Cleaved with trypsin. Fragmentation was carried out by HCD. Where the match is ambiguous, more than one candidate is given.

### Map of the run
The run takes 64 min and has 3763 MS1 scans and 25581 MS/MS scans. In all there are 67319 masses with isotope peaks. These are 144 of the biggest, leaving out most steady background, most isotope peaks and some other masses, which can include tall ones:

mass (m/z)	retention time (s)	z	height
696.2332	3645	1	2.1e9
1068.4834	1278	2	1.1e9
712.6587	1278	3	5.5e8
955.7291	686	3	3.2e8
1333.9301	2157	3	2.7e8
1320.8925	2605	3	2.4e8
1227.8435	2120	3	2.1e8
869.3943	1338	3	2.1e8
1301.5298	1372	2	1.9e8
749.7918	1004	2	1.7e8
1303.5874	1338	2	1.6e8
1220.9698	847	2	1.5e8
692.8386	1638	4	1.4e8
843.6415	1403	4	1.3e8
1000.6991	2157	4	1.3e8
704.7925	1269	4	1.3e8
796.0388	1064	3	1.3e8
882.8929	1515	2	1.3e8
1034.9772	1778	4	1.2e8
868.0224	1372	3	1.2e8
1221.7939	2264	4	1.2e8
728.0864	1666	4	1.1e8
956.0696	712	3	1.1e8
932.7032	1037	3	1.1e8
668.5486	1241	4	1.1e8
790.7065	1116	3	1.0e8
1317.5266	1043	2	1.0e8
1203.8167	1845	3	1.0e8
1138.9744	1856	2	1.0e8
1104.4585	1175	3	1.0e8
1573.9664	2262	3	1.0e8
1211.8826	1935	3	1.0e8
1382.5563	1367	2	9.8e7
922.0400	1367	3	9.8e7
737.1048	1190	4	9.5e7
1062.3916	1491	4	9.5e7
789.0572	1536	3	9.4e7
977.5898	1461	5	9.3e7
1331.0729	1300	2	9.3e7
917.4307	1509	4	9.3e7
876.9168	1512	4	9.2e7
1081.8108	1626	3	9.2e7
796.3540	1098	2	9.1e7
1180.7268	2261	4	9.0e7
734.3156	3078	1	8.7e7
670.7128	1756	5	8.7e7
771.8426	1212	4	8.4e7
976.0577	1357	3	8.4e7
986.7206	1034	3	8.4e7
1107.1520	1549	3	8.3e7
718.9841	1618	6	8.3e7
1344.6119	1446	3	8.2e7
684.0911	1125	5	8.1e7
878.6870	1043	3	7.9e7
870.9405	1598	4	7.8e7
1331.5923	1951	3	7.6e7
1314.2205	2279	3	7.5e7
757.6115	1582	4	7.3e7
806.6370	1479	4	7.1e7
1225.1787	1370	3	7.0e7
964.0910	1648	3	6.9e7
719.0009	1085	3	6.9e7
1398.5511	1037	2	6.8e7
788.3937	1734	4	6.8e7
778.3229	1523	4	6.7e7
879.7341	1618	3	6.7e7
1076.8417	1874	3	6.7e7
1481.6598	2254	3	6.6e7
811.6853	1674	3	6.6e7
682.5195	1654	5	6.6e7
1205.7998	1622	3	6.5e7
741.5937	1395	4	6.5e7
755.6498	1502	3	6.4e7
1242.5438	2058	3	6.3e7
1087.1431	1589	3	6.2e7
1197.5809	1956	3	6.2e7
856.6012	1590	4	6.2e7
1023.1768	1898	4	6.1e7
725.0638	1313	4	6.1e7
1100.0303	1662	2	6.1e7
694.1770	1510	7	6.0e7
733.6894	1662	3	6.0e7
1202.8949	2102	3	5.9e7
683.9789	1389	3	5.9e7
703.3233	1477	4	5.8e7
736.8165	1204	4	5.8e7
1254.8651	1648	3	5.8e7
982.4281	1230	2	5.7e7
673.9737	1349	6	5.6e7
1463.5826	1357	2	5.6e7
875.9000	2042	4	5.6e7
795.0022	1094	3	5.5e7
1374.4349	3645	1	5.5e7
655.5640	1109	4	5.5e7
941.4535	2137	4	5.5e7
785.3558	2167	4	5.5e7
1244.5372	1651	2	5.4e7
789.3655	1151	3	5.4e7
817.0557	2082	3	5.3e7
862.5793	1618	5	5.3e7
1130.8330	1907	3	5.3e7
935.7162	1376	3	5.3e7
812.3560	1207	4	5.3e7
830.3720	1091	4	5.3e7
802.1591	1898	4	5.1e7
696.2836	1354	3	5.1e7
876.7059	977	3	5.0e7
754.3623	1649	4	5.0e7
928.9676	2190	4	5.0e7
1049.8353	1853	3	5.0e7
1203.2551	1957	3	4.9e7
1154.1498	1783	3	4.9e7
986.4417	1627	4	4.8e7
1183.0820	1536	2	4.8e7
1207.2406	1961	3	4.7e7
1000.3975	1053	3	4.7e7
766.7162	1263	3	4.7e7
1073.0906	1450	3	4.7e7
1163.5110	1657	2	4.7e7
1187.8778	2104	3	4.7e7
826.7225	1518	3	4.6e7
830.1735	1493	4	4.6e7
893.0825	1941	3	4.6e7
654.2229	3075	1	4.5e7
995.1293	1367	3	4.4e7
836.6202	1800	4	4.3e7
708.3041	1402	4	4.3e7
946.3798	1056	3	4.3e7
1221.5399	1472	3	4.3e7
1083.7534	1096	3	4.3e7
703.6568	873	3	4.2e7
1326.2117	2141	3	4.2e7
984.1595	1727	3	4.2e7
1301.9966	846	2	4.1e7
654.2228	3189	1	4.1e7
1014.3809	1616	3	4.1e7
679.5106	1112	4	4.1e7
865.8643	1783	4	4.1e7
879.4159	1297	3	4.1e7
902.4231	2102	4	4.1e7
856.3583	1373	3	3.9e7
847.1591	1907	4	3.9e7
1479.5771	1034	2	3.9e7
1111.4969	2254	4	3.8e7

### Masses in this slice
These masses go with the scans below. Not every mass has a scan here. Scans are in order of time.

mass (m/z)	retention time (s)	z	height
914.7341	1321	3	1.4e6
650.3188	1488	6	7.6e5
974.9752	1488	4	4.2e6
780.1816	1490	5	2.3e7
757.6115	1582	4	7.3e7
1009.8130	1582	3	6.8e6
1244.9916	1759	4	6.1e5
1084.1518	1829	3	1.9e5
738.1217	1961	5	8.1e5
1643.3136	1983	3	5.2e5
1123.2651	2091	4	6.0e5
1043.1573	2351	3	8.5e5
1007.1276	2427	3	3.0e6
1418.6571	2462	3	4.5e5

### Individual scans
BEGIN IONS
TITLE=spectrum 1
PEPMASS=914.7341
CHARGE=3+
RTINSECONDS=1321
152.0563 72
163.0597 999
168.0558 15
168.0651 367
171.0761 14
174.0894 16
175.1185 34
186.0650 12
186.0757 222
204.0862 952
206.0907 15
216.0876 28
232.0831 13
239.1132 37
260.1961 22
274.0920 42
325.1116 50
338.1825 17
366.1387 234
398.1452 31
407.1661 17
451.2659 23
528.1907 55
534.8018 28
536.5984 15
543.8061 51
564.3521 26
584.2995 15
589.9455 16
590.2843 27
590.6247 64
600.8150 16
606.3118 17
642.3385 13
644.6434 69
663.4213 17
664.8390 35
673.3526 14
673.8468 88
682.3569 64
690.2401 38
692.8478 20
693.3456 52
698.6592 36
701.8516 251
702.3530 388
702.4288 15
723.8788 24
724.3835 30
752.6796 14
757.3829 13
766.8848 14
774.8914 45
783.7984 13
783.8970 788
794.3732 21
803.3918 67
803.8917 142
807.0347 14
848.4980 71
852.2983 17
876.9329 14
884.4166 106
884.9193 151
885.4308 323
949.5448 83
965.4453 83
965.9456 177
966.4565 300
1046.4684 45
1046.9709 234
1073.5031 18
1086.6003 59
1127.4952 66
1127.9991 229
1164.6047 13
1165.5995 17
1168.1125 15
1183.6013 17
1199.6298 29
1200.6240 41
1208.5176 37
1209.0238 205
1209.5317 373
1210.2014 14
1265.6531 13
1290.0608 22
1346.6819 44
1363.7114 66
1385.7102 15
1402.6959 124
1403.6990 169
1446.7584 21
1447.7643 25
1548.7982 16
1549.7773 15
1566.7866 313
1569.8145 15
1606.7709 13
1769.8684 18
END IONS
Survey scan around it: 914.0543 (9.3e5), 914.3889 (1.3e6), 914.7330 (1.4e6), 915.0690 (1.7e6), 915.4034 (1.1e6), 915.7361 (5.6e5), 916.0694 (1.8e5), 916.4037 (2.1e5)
Annotated peaks: y1 (175.1185), y2 (338.1825), y3 (451.2659), y4 (564.3521), y5 (663.4213), y7 (848.4980), y8 (949.5448), y9 (1086.6003), y9^2+ (543.8061), y9-H2O^2+ (534.8018), b3-NH3 (398.1452), HexNAc-2H2O oxonium (168.0651), HexNAc-H2O oxonium (186.0757), HexNAc oxonium (204.0862), HexHexNAc oxonium (366.1387), Hex2HexNAc oxonium (528.1907), Y2^3+ (590.6247), Y3^3+ (644.6434), Y0^2+ (682.3569), Y4^3+ (698.6592), Y5^3+ (752.6796), Y1^2+ (783.8970), Y2^2+ (885.4308), Y3^2+ (966.4565), Y0 (1363.7114), Y1 (1566.7866), Y2 (1769.8684), int. HT (239.1132)
Top hit: YNHTGQVIIYR carrying about 1378 Da of N-glycan of unsettled composition (confidence 90%)

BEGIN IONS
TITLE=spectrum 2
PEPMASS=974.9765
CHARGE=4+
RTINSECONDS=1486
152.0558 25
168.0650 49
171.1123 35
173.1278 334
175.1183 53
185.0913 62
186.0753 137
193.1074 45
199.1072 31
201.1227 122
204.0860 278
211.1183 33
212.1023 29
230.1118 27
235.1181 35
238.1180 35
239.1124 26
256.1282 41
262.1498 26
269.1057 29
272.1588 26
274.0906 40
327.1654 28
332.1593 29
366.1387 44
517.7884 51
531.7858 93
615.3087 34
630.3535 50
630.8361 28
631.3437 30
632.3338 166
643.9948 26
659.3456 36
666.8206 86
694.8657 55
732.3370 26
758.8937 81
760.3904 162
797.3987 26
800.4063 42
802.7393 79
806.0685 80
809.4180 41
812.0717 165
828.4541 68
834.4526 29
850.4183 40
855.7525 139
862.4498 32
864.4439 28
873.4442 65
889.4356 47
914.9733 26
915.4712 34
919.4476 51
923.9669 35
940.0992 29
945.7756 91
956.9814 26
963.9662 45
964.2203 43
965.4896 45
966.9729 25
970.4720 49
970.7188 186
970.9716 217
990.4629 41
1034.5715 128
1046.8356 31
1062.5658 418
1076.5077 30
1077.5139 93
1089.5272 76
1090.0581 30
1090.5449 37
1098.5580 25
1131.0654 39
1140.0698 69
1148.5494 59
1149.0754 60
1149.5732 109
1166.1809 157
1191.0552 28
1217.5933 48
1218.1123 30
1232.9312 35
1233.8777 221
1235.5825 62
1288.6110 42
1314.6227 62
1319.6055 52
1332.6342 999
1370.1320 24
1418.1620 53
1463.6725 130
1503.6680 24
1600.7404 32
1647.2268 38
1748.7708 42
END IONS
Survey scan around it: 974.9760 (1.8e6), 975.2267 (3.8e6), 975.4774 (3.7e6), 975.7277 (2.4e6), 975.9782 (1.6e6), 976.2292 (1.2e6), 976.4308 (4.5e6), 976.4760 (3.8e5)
Annotated peaks: y1 (175.1183), y2 (262.1498), y6 (632.3338), y7 (760.3904), y8 (889.4356), y10 (1077.5139), y11 (1148.5494), y12 (1235.5825), y13 (1332.6342), y13^2+ (666.8206), y14 (1463.6725), y14^2+ (732.3370), y15 (1600.7404), y20^2+ (1076.5077), y22^2+ (1191.0552), y27^2+ (1418.1620), y27^3+ (945.7756), y35^3+ (1232.9312), b2 (201.1227), b3 (272.1588), b6 (630.3535), b8 (828.4541), b10 (1062.5658), b10^2+ (531.7858), b12^2+ (630.8361), b13^2+ (659.3456), b14^2+ (694.8657), b15^2+ (758.8937), b16^2+ (809.4180), b17^2+ (873.4442), b18^2+ (923.9669), b21^2+ (1098.5580), b22^2+ (1149.0754), b23^3+ (812.0717), b24^3+ (855.7525), y6-NH3 (615.3087), y13-H2O (1314.6227), b16-H2O^2+ (800.4063), b17-H2O^2+ (864.4439), b18-H2O^2+ (914.9733), b19-H2O^2+ (965.4896), b22-H2O^2+ (1140.0698), a2 (173.1278), a10 (1034.5715), p-H2O^4+ (970.4720), p-NH3^4+ (970.7188), int. VA (171.1123), int. PS (185.0913), int. PT (199.1072), int. TH-CO (211.1183), int. QT-H2O (212.1023), int. QT (230.1118), int. PH (235.1181), int. PTG-H2O (238.1180), int. TH (239.1124), int. PTG (256.1282), int. HM (269.1057), int. QPT (327.1654), b12^2+ 13C (631.3437), b18-H2O^2+ 13C (915.4712), p-NH3^4+ 13C (970.9716), b22^2+ 13C (1149.5732)
Top hit: TVATTRPTPHPTGAQTQTTFTTHMPSASTEQPTATSR (confidence 99%)

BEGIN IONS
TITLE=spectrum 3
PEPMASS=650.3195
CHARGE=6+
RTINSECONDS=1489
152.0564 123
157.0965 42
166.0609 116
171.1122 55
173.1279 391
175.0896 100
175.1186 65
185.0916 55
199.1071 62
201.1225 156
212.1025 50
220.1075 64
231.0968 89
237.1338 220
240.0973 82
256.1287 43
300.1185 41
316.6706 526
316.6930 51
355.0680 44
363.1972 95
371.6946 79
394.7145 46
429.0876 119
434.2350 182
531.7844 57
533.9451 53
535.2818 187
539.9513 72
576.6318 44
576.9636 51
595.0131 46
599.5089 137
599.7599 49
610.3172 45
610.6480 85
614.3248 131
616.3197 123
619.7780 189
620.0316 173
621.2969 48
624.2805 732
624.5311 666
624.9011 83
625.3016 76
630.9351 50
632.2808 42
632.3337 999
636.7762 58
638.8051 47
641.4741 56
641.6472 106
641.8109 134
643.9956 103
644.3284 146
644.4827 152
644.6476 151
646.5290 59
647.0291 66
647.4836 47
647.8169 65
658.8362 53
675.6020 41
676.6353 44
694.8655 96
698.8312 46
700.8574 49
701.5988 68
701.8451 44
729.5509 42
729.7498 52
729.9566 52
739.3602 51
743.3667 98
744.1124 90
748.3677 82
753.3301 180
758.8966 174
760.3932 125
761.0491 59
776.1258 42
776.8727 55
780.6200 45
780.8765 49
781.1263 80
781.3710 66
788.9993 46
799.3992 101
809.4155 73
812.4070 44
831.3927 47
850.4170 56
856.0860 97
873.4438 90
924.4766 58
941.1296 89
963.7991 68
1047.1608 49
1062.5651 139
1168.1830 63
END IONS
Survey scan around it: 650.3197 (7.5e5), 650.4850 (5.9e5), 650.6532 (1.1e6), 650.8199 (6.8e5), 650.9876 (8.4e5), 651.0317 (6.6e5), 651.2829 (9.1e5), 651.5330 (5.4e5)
Same neutral mass as scan 2, at another charge and at about the same time. Recurring here: that scan's b10^2+, b14^2+, b15^2+, b16^2+, b17^2+, y1, y6 and y7.
Annotated peaks: y1 (175.1186), y3 (363.1972), y4 (434.2350), y5 (535.2818), y6 (632.3337), y6^2+ (316.6706), y7 (760.3932), b2 (201.1225), b10 (1062.5651), b10^2+ (531.7844), b14^2+ (694.8655), b15^2+ (758.8966), b16^2+ (809.4155), b16^3+ (539.9513), b17^2+ (873.4438), b18^3+ (616.3197), y6-H2O (614.3248), y7-NH3 (743.3667), y7-H2O^2+ (371.6946), a2 (173.1279), p-NH3^6+ (647.4836), int. PTG (256.1287)
Top hit: TVATTRPTPHPTGAQTQTTFTTHMPSASTEQPTATSR (confidence 90%)

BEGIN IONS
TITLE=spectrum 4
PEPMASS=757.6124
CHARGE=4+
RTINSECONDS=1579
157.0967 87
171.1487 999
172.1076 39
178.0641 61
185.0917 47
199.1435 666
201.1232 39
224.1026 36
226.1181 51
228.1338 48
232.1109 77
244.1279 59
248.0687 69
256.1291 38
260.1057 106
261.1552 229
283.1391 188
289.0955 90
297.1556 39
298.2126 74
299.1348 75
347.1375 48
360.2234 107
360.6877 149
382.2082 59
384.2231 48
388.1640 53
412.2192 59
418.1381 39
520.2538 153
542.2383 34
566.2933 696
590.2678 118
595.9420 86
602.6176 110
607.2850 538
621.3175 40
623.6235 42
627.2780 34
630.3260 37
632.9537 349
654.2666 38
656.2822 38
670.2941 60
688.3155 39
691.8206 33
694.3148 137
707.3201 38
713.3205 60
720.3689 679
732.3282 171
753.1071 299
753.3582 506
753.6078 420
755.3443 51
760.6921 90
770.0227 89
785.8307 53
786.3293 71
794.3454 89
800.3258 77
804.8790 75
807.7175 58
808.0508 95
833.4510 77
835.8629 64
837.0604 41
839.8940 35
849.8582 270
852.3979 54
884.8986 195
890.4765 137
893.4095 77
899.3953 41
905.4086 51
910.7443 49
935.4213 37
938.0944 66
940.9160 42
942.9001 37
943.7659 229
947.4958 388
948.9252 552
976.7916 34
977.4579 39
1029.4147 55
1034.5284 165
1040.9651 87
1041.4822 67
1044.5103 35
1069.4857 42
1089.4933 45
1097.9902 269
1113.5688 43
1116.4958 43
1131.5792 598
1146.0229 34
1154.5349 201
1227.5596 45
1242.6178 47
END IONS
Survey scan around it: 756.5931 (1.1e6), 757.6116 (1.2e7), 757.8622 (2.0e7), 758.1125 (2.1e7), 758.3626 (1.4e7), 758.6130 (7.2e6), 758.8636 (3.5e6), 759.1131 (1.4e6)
Annotated peaks: y2 (261.1552), y3 (360.2234), y4 (520.2538), y5 (607.2850), y6 (720.3689), y6^2+ (360.6877), y7 (833.4510), y8 (890.4765), y9 (947.4958), y10 (1034.5284), y11 (1131.5792), y11^2+ (566.2933), y12^2+ (630.3260), y24^3+ (910.7443), y25^3+ (943.7659), y26^3+ (976.7916), b2 (199.1435), b3 (298.2126), b7 (852.3979), b10 (1227.5596), b13^2+ (755.3443), b14^2+ (804.8790), b15^2+ (884.8986), b15^3+ (590.2678), b16^2+ (948.9252), b16^3+ (632.9537), b18^2+ (1040.9651), b18^3+ (694.3148), b19^2+ (1069.4857), b19^3+ (713.3205), b20^2+ (1097.9902), b20^3+ (732.3282), b21^2+ (1154.5349), b21^3+ (770.0227), b22^3+ (807.7175), y2-NH3 (244.1279), y11-H2O (1113.5688), y12-NH3 (1242.6178), y12-H2O^2+ (621.3175), b21-NH3^2+ (1146.0229), a2 (171.1487), p-H2O^4+ (753.1071), p-NH3^4+ (753.3582), int. PS-CO (157.0967), int. PS (185.0917), int. LS (201.1232), int. QP (226.1181), int. QV (228.1338), int. VC[+57.0215]-CO (232.1109), int. SC[+57.0215] (248.0687), int. VC[+57.0215] (260.1057), int. PGQ (283.1391), int. C[+57.0215]Q (289.0955), int. PSGG (299.1348), int. SC[+57.0215]V (347.1375), int. PGQV (382.2082), int. VC[+57.0215]Q (388.1640), int. PSGGI (412.2192), int. C[+57.0215]QE (418.1381), int. PGQVC[+57.0215] (542.2383), int. PGQVC[+57.0215]Q (670.2941), p-NH3^4+ 13C (753.6078), b22^3+ 13C (808.0508)
Top hit: VVVC[+57.0215]QEHSC[+57.0215]KPGQVC[+57.0215]QPSGGILSC[+57.0215]VNK (confidence 99%)

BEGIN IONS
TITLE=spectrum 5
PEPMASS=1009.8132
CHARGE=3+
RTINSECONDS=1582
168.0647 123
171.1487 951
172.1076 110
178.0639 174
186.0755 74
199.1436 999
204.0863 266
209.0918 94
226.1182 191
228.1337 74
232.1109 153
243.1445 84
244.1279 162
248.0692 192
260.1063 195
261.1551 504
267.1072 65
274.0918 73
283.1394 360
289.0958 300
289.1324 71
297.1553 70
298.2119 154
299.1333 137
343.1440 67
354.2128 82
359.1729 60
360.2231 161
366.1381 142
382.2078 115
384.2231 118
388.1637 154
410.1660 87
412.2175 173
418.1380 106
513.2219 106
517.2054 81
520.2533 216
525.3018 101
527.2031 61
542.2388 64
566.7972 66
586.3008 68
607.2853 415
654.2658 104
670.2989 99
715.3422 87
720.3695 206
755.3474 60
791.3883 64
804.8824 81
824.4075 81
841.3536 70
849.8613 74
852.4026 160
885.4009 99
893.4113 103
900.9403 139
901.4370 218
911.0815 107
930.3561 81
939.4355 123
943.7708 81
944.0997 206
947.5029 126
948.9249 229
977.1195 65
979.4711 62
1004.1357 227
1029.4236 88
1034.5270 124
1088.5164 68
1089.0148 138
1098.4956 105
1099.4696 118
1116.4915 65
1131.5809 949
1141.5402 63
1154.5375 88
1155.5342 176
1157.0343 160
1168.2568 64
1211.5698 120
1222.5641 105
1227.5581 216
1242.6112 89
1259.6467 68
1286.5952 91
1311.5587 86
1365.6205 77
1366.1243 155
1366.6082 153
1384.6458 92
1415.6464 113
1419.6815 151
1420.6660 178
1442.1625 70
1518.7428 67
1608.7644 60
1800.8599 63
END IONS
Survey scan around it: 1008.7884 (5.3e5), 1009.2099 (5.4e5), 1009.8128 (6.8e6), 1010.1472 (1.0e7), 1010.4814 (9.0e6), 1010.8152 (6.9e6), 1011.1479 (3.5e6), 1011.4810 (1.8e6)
Same neutral mass as scan 4, in a different charge state and at about the same time. The peaks in common include that scan's y3, y4, y5, y6, y9, y10, y11 and y25^3+.
Annotated peaks: y2 (261.1551), y3 (360.2231), y4 (520.2533), y5 (607.2853), y6 (720.3695), y9 (947.5029), y10 (1034.5270), y11 (1131.5809), y12 (1259.6467), y13 (1419.6815), y14 (1518.7428), y17 (1800.8599), y17^2+ (900.9403), y20^2+ (1088.5164), y24^2+ (1365.6205), y25^3+ (943.7708), b2 (199.1436), b3 (298.2119), b5 (586.3008), b6 (715.3422), b7 (852.4026), b8 (939.4355), b9 (1099.4696), b10 (1227.5581), b13^2+ (755.3474), b14 (1608.7644), b14^2+ (804.8824), b16^2+ (948.9249), b21^2+ (1154.5375), y2-H2O (243.1445), y2-NH3 (244.1279), y12-NH3 (1242.6112), a2 (171.1487), a7 (824.4075), p-NH3^3+ (1004.1357), int. QP (226.1182), int. QV (228.1337), int. VC[+57.0215]-CO (232.1109), int. SC[+57.0215] (248.0692), int. VC[+57.0215] (260.1063), int. EH (267.1072), int. PGQ (283.1394), int. C[+57.0215]Q (289.0958), int. C[+57.0215]K (289.1324), int. PSGG (299.1333), int. VVC[+57.0215] (359.1729), int. PGQV (382.2078), int. VC[+57.0215]Q (388.1637), int. PSGGI (412.2175), int. C[+57.0215]QE (418.1380), int. HSC[+57.0215]K (513.2219), int. VC[+57.0215]QE (517.2054), int. PSGGIL (525.3018), int. PGQVC[+57.0215] (542.2388), int. PGQVC[+57.0215]Q (670.2989), y17^2+ 13C (901.4370), y25^3+ 13C (944.0997), y20^2+ 13C (1089.0148), y24^2+ 13C (1366.1243)
Top hit: VVVC[+57.0215]QEHSC[+57.0215]KPGQVC[+57.0215]QPSGGILSC[+57.0215]VNK (confidence 99%)

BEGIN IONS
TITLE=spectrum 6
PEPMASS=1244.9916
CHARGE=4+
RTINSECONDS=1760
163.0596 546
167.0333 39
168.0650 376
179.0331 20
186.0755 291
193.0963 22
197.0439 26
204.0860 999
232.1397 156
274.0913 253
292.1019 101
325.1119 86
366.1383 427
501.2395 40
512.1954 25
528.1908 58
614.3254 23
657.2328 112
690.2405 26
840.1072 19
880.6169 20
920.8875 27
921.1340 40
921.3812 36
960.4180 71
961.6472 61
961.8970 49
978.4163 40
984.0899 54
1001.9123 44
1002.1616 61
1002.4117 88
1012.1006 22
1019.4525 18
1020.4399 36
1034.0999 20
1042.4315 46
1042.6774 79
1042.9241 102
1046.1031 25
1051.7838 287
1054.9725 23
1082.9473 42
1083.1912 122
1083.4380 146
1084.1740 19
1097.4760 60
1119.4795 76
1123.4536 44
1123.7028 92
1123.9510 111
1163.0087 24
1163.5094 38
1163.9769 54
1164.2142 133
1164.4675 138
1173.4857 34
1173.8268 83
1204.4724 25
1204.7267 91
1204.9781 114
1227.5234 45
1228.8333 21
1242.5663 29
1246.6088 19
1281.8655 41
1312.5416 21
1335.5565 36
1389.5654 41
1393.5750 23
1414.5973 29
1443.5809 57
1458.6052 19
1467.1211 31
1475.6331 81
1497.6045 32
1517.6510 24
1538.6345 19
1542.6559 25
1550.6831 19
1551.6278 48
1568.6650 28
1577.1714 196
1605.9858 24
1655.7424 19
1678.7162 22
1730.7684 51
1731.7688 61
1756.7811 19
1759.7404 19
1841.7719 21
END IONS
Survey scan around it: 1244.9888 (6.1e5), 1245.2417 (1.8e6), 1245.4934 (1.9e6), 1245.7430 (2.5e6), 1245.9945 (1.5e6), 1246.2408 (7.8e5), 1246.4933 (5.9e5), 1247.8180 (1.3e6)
Annotated peaks: y2 (232.1397), y5 (501.2395), y6 (614.3254), y9 (960.4180), y10 (1097.4760), y12 (1414.5973), y13 (1542.6559), y14 (1655.7424), y15 (1756.7811), y18^2+ (1019.4525), y19^2+ (1054.9725), y21^2+ (1163.0087), a2 (193.0963), HexNAc-2H2O oxonium (168.0650), HexNAc-H2O oxonium (186.0755), HexNAc oxonium (204.0860), HexHexNAc oxonium (366.1383), Hex2HexNAc oxonium (528.1908), Y4^4+ (920.8875), Y0^3+ (984.0899), Y1^3+ (1051.7838), Y3^3+ (1173.4857), Y0^2+ (1475.6331), Y1^2+ (1577.1714), Y2^2+ (1678.7162), Y3^2+ (1759.7404), Y4^4+ 13C (921.1340), Y4^4+ 13C2 (921.3812), y21^2+ 13C (1163.5094), Y3^3+ 13C (1173.8268)
Top hit: GYYNQSEAGSHTLQWMHGC[+57.0215]ELGPDGR carrying about 2027 Da of N-glycan of unsettled composition (confidence 90%)

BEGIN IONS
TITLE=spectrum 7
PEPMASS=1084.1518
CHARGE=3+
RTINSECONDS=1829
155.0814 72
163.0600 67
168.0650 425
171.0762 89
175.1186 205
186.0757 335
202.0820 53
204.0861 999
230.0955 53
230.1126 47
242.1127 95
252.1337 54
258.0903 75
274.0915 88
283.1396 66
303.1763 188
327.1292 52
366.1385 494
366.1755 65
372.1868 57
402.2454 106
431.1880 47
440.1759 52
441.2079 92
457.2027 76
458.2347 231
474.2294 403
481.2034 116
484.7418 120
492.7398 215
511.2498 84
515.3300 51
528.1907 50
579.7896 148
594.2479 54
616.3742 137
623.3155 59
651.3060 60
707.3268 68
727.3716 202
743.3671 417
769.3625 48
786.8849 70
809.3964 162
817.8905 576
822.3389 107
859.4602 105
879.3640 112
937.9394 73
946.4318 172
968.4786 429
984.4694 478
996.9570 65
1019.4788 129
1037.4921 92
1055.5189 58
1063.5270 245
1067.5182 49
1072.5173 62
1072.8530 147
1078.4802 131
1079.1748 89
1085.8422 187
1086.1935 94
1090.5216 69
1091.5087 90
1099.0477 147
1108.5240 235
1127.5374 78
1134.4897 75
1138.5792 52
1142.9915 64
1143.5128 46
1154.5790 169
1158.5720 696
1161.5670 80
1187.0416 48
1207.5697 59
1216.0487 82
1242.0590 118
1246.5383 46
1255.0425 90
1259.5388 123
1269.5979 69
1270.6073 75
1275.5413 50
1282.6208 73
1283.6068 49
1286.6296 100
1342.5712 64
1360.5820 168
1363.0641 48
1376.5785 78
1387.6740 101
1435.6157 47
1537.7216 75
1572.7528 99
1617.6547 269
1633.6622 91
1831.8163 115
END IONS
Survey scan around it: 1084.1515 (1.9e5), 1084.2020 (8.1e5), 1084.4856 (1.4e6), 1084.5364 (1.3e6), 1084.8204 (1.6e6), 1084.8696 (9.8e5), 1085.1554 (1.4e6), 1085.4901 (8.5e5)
Annotated peaks: y1 (175.1186), y4 (474.2294), y7 (743.3671), y7^2+ (372.1868), y10 (984.4694), y10^2+ (492.7398), y12 (1154.5790), b4 (327.1292), b5 (440.1759), b7 (594.2479), b9 (822.3389), b10 (879.3640), b14 (1259.5388), b15 (1360.5820), b17 (1617.6547), y4-NH3 (457.2027), b15-H2O (1342.5712), a3 (242.1127), p-NH3^3+ (1078.4802), int. PGP (252.1337), int. PPGN (366.1755), int. P[+15.9949]GAP[+15.9949]GV (511.2498)
Top hit: GDPGP[+15.9949]PGPMGPPGETPC[+57.0215]PPGNNGLP[+15.9949]GAP[+15.9949]GVP[+15.9949]GER (confidence 25%); or GDPGP[+15.9949]PGPMGPP[+15.9949]GETPC[+57.0215]PPGNNGLPGAP[+15.9949]GVP[+15.9949]GER (confidence 10%)
The doubt is over which residue is modified.

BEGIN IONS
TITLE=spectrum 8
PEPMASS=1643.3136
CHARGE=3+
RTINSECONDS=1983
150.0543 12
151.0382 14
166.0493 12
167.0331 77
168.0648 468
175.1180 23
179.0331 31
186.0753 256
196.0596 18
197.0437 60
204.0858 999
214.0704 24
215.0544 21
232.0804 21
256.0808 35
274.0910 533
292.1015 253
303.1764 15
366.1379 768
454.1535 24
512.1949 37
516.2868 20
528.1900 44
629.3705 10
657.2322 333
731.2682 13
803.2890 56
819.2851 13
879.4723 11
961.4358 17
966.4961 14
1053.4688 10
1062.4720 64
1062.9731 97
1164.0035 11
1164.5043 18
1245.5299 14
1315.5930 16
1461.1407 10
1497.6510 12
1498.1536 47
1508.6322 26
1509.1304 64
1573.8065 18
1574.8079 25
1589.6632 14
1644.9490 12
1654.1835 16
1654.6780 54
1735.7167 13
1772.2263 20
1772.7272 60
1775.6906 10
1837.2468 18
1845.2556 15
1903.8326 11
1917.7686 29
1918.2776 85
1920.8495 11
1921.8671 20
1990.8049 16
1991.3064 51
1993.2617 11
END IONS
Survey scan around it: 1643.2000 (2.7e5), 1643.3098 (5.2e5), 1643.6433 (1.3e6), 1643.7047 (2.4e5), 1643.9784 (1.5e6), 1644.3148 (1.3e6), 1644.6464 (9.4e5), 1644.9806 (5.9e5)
Annotated peaks: y1 (175.1180), y2 (303.1764), y4 (516.2868), y5 (629.3705), y7 (879.4723), y8 (966.4961), HexNAc-2H2O oxonium (168.0648), HexNAc-H2O oxonium (186.0753), HexNAc oxonium (204.0858), NeuAc-H2O oxonium (274.0910), NeuAc oxonium (292.1015), HexHexNAc oxonium (366.1379), HexHexNAcFuc oxonium (512.1949), Hex2HexNAc oxonium (528.1900), HexHexNAcNeuAc oxonium (657.2322), Y1^2+ (1062.4720), Y2^2+ (1164.0035), Y0 (1920.8495), Y1^2+ 13C (1062.9731), Y2^2+ 13C (1164.5043), Y0 13C (1921.8671)
Top hit: QNQC[+57.0215]FYNSSYLNVQR plus an N-glycan of composition HexNAc5Hex6Fuc1NeuAc3 (+3007.058 Da), site not determined (confidence 90%)

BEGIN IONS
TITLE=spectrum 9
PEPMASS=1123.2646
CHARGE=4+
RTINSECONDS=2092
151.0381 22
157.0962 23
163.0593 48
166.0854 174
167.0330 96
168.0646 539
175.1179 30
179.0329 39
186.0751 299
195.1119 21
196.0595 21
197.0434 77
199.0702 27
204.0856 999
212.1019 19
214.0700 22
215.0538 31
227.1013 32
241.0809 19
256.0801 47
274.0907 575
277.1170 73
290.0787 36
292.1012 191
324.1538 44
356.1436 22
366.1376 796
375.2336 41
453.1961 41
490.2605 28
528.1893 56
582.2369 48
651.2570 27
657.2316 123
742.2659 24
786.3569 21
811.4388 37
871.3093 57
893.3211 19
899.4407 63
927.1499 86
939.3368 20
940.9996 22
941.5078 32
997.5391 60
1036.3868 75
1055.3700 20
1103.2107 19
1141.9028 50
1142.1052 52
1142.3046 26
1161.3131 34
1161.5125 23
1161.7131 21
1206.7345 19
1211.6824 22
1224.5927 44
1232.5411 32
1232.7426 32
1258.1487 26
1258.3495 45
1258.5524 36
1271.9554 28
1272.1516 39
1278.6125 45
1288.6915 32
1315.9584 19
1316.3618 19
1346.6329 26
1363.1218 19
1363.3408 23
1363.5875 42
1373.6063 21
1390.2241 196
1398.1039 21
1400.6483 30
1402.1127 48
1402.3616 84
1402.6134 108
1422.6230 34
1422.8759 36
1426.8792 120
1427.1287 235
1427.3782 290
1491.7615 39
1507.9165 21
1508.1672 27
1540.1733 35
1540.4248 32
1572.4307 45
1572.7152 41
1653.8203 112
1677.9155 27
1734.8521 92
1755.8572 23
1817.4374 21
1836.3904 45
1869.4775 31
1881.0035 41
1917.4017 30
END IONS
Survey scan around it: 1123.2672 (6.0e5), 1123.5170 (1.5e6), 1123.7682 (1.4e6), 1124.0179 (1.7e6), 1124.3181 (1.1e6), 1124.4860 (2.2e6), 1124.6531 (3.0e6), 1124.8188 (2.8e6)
Annotated peaks: y8 (811.4388), y10 (997.5391), y17 (1677.9155), b2 (157.0962), b8 (786.3569), b9 (899.4407), HexNAc-2H2O oxonium (168.0646), HexNAc-H2O oxonium (186.0751), HexNAc oxonium (204.0856), NeuAc-H2O oxonium (274.0907), NeuAc oxonium (292.1012), HexHexNAc oxonium (366.1376), Hex2HexNAc oxonium (528.1893), HexHexNAcNeuAc oxonium (657.2316), Y1^3+ (927.1499), Y0^2+ (1288.6915), Y1^2+ (1390.2241), Y2^2+ (1491.7615), Y4^2+ (1653.8203), Y5^2+ (1734.8521)
Top hit: GVVTDEQGIPIAN[+1913.6770]ATISVSGINHGVK (confidence 90%)

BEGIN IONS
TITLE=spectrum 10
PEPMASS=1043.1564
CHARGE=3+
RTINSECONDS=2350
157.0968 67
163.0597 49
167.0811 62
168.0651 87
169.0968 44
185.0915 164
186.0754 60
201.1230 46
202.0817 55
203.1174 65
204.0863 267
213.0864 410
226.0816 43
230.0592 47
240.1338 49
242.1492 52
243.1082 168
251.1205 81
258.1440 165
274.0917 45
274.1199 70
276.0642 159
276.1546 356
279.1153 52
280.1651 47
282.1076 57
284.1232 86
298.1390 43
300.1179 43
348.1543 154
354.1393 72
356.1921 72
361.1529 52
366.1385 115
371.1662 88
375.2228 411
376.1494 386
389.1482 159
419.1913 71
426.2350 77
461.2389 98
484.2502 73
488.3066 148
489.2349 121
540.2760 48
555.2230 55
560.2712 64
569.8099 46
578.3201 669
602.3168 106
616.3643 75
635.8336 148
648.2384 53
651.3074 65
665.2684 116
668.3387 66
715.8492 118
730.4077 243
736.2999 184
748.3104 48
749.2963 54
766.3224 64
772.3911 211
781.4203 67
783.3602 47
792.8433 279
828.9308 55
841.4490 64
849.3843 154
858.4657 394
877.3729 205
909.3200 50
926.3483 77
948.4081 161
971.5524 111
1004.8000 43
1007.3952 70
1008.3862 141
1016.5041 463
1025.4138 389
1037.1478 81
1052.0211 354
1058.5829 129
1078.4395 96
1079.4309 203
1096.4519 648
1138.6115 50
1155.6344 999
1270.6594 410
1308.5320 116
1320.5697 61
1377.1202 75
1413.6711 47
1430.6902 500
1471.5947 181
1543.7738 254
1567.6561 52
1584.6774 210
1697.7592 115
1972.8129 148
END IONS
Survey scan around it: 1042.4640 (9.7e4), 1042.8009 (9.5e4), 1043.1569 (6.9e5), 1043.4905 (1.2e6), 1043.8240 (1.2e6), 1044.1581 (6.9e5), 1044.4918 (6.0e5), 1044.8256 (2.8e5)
Annotated peaks: y2 (276.1546), y3 (375.2228), y4 (488.3066), y5 (616.3643), y6 (730.4077), y7 (858.4657), y8 (971.5524), y9 (1058.5829), y10 (1155.6344), y10^2+ (578.3201), y11 (1270.6594), y11^2+ (635.8336), y12 (1430.6902), y12^2+ (715.8492), y13 (1543.7738), y13^2+ (772.3911), y14^2+ (828.9308), y17^2+ (1016.5041), y18^2+ (1052.0211), b2 (279.1153), b6 (665.2684), b7 (766.3224), b8 (926.3483), b9 (1025.4138), b10 (1096.4519), b12 (1308.5320), b13 (1471.5947), b14 (1584.6774), b15 (1697.7592), b17 (1972.8129), y2-H2O (258.1440), y10-NH3 (1138.6115), y10-NH3^2+ (569.8099), y12-NH3 (1413.6711), b6-NH3 (648.2384), b7-H2O (748.3104), b7-NH3 (749.2963), b8-NH3 (909.3200), b9-H2O (1007.3952), b9-NH3 (1008.3862), b10-H2O (1078.4395), b10-NH3 (1079.4309), b14-NH3 (1567.6561), a2 (251.1205), p-H2O^3+ (1037.1478), int. PS-CO (157.0968), int. PS-H2O (167.0811), int. AP (169.0968), int. PS (185.0915), int. SI (201.1230), int. NS (202.0817), int. PD (213.0864), int. IQ (242.1492), int. QN (243.1082), int. LC[+57.0215] (274.1199), int. C[+57.0215]D (276.0642), int. DPS-H2O (282.1076), int. APD (284.1232), int. DPS (300.1179), int. IQN (356.1921), int. TC[+57.0215]V (361.1529), int. QNQ (371.1662), int. PDY (376.1494), int. LC[+57.0215]D (389.1482), int. PSIQ (426.2350), int. IQNQ (484.2502), int. PDYI (489.2349), int. PSIQN (540.2760), int. PDYIL (602.3168), int. PSIQNQ (668.3387)
Top hit: FMNSGQTC[+57.0215]VAPDYILC[+57.0215]DPSIQNQIVEK (confidence 99%)

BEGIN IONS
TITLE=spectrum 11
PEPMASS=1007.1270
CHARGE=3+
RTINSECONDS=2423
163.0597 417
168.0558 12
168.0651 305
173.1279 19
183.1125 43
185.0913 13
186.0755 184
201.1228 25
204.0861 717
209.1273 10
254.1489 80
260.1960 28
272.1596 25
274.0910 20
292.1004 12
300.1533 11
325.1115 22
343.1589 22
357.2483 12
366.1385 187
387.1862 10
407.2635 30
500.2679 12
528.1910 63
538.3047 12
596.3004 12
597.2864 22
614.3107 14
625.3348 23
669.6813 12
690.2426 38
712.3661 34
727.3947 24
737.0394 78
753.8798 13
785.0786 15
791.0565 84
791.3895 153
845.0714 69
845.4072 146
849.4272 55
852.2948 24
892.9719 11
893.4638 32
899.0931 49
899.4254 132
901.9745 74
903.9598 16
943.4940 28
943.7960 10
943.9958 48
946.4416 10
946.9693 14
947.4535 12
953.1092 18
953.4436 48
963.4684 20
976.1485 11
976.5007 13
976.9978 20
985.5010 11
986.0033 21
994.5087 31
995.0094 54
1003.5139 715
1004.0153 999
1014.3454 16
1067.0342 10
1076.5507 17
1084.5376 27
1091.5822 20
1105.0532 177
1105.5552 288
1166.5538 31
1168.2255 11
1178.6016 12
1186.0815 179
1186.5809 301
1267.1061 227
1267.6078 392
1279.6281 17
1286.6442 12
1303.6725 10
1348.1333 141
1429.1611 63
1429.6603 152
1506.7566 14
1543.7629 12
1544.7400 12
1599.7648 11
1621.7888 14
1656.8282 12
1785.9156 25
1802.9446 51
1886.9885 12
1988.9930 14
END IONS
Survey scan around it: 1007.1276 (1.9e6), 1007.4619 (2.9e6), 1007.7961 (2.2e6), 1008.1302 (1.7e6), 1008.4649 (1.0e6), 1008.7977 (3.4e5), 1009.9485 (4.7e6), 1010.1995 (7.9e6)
Annotated peaks: y2 (260.1960), y3 (407.2635), y4 (538.3047), y5 (625.3348), y6 (712.3661), y7 (849.4272), y8 (963.4684), y9 (1076.5507), y11 (1303.6725), b2 (201.1228), b3 (272.1596), b5 (500.2679), b6 (614.3107), b7 (727.3947), b10 (1091.5822), b11 (1178.6016), b14 (1543.7629), b15 (1656.8282), y8-NH3 (946.4416), y11-NH3 (1286.6442), b2-H2O (183.1125), b3-H2O (254.1489), b6-H2O (596.3004), b6-NH3 (597.2864), a2 (173.1279), HexNAc-2H2O oxonium (168.0651), HexNAc-H2O oxonium (186.0755), HexNAc oxonium (204.0861), HexHexNAc oxonium (366.1385), Hex2HexNAc oxonium (528.1910), Y2^3+ (737.0394), Y3^3+ (791.0565), Y4^3+ (845.0714), Y5^3+ (899.0931), Y0^2+ (901.9745), Y1^2+ (1003.5139), Y2^2+ (1105.0532), Y3^2+ (1186.0815), Y4^2+ (1267.1061), Y5^2+ (1348.1333), Y0 (1802.9446), int. ALD (300.1533), int. LDN (343.1589), int. SALD (387.1862), Y3^3+ 13C (791.3895), Y4^3+ 13C (845.4072), Y5^3+ 13C (899.4254), Y1^2+ 13C (1004.0153), Y2^2+ 13C (1105.5552), Y3^2+ 13C (1186.5809), Y4^2+ 13C (1267.6078)
Top hit: LSALDNLLNHSSMFLK carrying about 1216 Da of N-glycan of unsettled composition (confidence 90%)

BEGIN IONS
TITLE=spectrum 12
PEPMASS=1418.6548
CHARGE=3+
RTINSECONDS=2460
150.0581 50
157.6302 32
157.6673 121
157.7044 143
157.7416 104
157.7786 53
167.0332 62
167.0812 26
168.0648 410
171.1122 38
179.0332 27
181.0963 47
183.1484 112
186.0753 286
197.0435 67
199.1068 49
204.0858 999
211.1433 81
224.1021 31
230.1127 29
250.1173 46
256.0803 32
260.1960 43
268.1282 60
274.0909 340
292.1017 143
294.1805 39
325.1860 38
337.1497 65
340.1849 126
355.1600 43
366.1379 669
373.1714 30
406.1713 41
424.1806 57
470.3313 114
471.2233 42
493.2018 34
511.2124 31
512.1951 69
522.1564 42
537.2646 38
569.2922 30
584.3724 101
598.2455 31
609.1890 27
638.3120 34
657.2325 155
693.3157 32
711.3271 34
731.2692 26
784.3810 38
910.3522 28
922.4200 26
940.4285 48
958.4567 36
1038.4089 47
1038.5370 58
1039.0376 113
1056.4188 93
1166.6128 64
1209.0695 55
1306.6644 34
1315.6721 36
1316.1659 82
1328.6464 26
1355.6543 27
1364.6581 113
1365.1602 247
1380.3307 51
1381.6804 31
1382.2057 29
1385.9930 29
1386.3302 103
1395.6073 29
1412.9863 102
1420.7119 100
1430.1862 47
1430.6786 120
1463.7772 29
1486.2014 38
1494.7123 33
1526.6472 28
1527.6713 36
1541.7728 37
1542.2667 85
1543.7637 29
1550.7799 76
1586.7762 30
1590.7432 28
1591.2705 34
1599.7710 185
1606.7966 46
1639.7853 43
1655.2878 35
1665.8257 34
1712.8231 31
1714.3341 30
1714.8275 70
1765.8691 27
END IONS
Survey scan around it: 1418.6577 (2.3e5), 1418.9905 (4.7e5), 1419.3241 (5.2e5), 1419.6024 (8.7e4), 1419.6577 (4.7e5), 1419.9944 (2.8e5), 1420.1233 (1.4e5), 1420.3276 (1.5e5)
Annotated peaks: y2 (260.1960), y4 (470.3313), y5 (584.3724), y11 (1166.6128), y14 (1463.7772), y19^2+ (1038.5370), y22^2+ (1209.0695), y25^2+ (1364.6581), y26^2+ (1430.1862), y27^2+ (1494.7123), y29^2+ (1599.7710), y31^2+ (1714.3341), b10 (1056.4188), b13 (1395.6073), b14 (1526.6472), y25-H3PO4^2+ (1315.6721), y25-H2O^2+ (1355.6543), y27-NH3^2+ (1486.2014), y29-H3PO4^2+ (1550.7799), y29-H2O^2+ (1590.7432), y29-NH3^2+ (1591.2705), y30-NH3^2+ (1655.2878), b5-H2O (522.1564), b6-H2O (609.1890), b9-H2O (910.3522), b10-H3PO4 (958.4567), b10-H2O (1038.4089), p-H3PO4^3+ (1385.9930), p-NH3^3+ (1412.9863), int. NPL (325.1860), int. PIE (340.1849), int. PTSS (373.1714), int. PIEM (471.2233), y19^2+ 13C (1039.0376), y25-H3PO4^2+ 13C (1316.1659), y25^2+ 13C (1365.1602), p-H3PO4^3+ 13C (1386.3302), y26^2+ 13C (1430.6786), y31^2+ 13C (1714.8275)
Top hit: SSS[+79.9663]PTSSLTQPIEMPTLSSS[+79.9663]PTEERPTVGPGQQDNPLLK (confidence 35%); or S[+79.9663]SSPTSSLTQPIEMPTLSSS[+79.9663]PTEERPTVGPGQQDNPLLK (confidence 10%); or SS[+79.9663]SPTSSLTQPIEMPTLSSS[+79.9663]PTEERPTVGPGQQDNPLLK (confidence 10%); or SSS[+79.9663]PTSSLTQPIEMPTLS[+79.9663]SSPTEERPTVGPGQQDNPLLK (confidence 10%)
The doubt is over which residue is modified.

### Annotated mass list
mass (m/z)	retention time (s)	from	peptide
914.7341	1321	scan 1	YNHTGQVIIYR carrying about 1378 Da of N-glycan of unsettled composition
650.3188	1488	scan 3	TVATTRPTPHPTGAQTQTTFTTHMPSASTEQPTATSR
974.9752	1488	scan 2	TVATTRPTPHPTGAQTQTTFTTHMPSASTEQPTATSR
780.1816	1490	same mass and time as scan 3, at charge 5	TVATTRPTPHPTGAQTQTTFTTHMPSASTEQPTATSR
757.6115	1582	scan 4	VVVC[+57.0215]QEHSC[+57.0215]KPGQVC[+57.0215]QPSGGILSC[+57.0215]VNK
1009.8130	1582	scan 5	VVVC[+57.0215]QEHSC[+57.0215]KPGQVC[+57.0215]QPSGGILSC[+57.0215]VNK
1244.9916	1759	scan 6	GYYNQSEAGSHTLQWMHGC[+57.0215]ELGPDGR carrying about 2027 Da of N-glycan of unsettled composition
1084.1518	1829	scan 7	GDPGP[+15.9949]PGPMGPPGETPC[+57.0215]PPGNNGLP[+15.9949]GAP[+15.9949]GVP[+15.9949]GER (only a guess)
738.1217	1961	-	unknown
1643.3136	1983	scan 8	QNQC[+57.0215]FYNSSYLNVQR, carrying an N-glycan of composition HexNAc5Hex6Fuc1NeuAc3 (+3007.058 Da) at an undetermined site
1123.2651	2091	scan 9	GVVTDEQGIPIAN[+1913.6770]ATISVSGINHGVK
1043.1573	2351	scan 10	FMNSGQTC[+57.0215]VAPDYILC[+57.0215]DPSIQNQIVEK
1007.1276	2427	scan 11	LSALDNLLNHSSMFLK, glycosylated (about 1216 Da of glycan, composition uncertain)
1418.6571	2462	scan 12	SSS[+79.9663]PTSSLTQPIEMPTLSSS[+79.9663]PTEERPTVGPGQQDNPLLK (only a guess)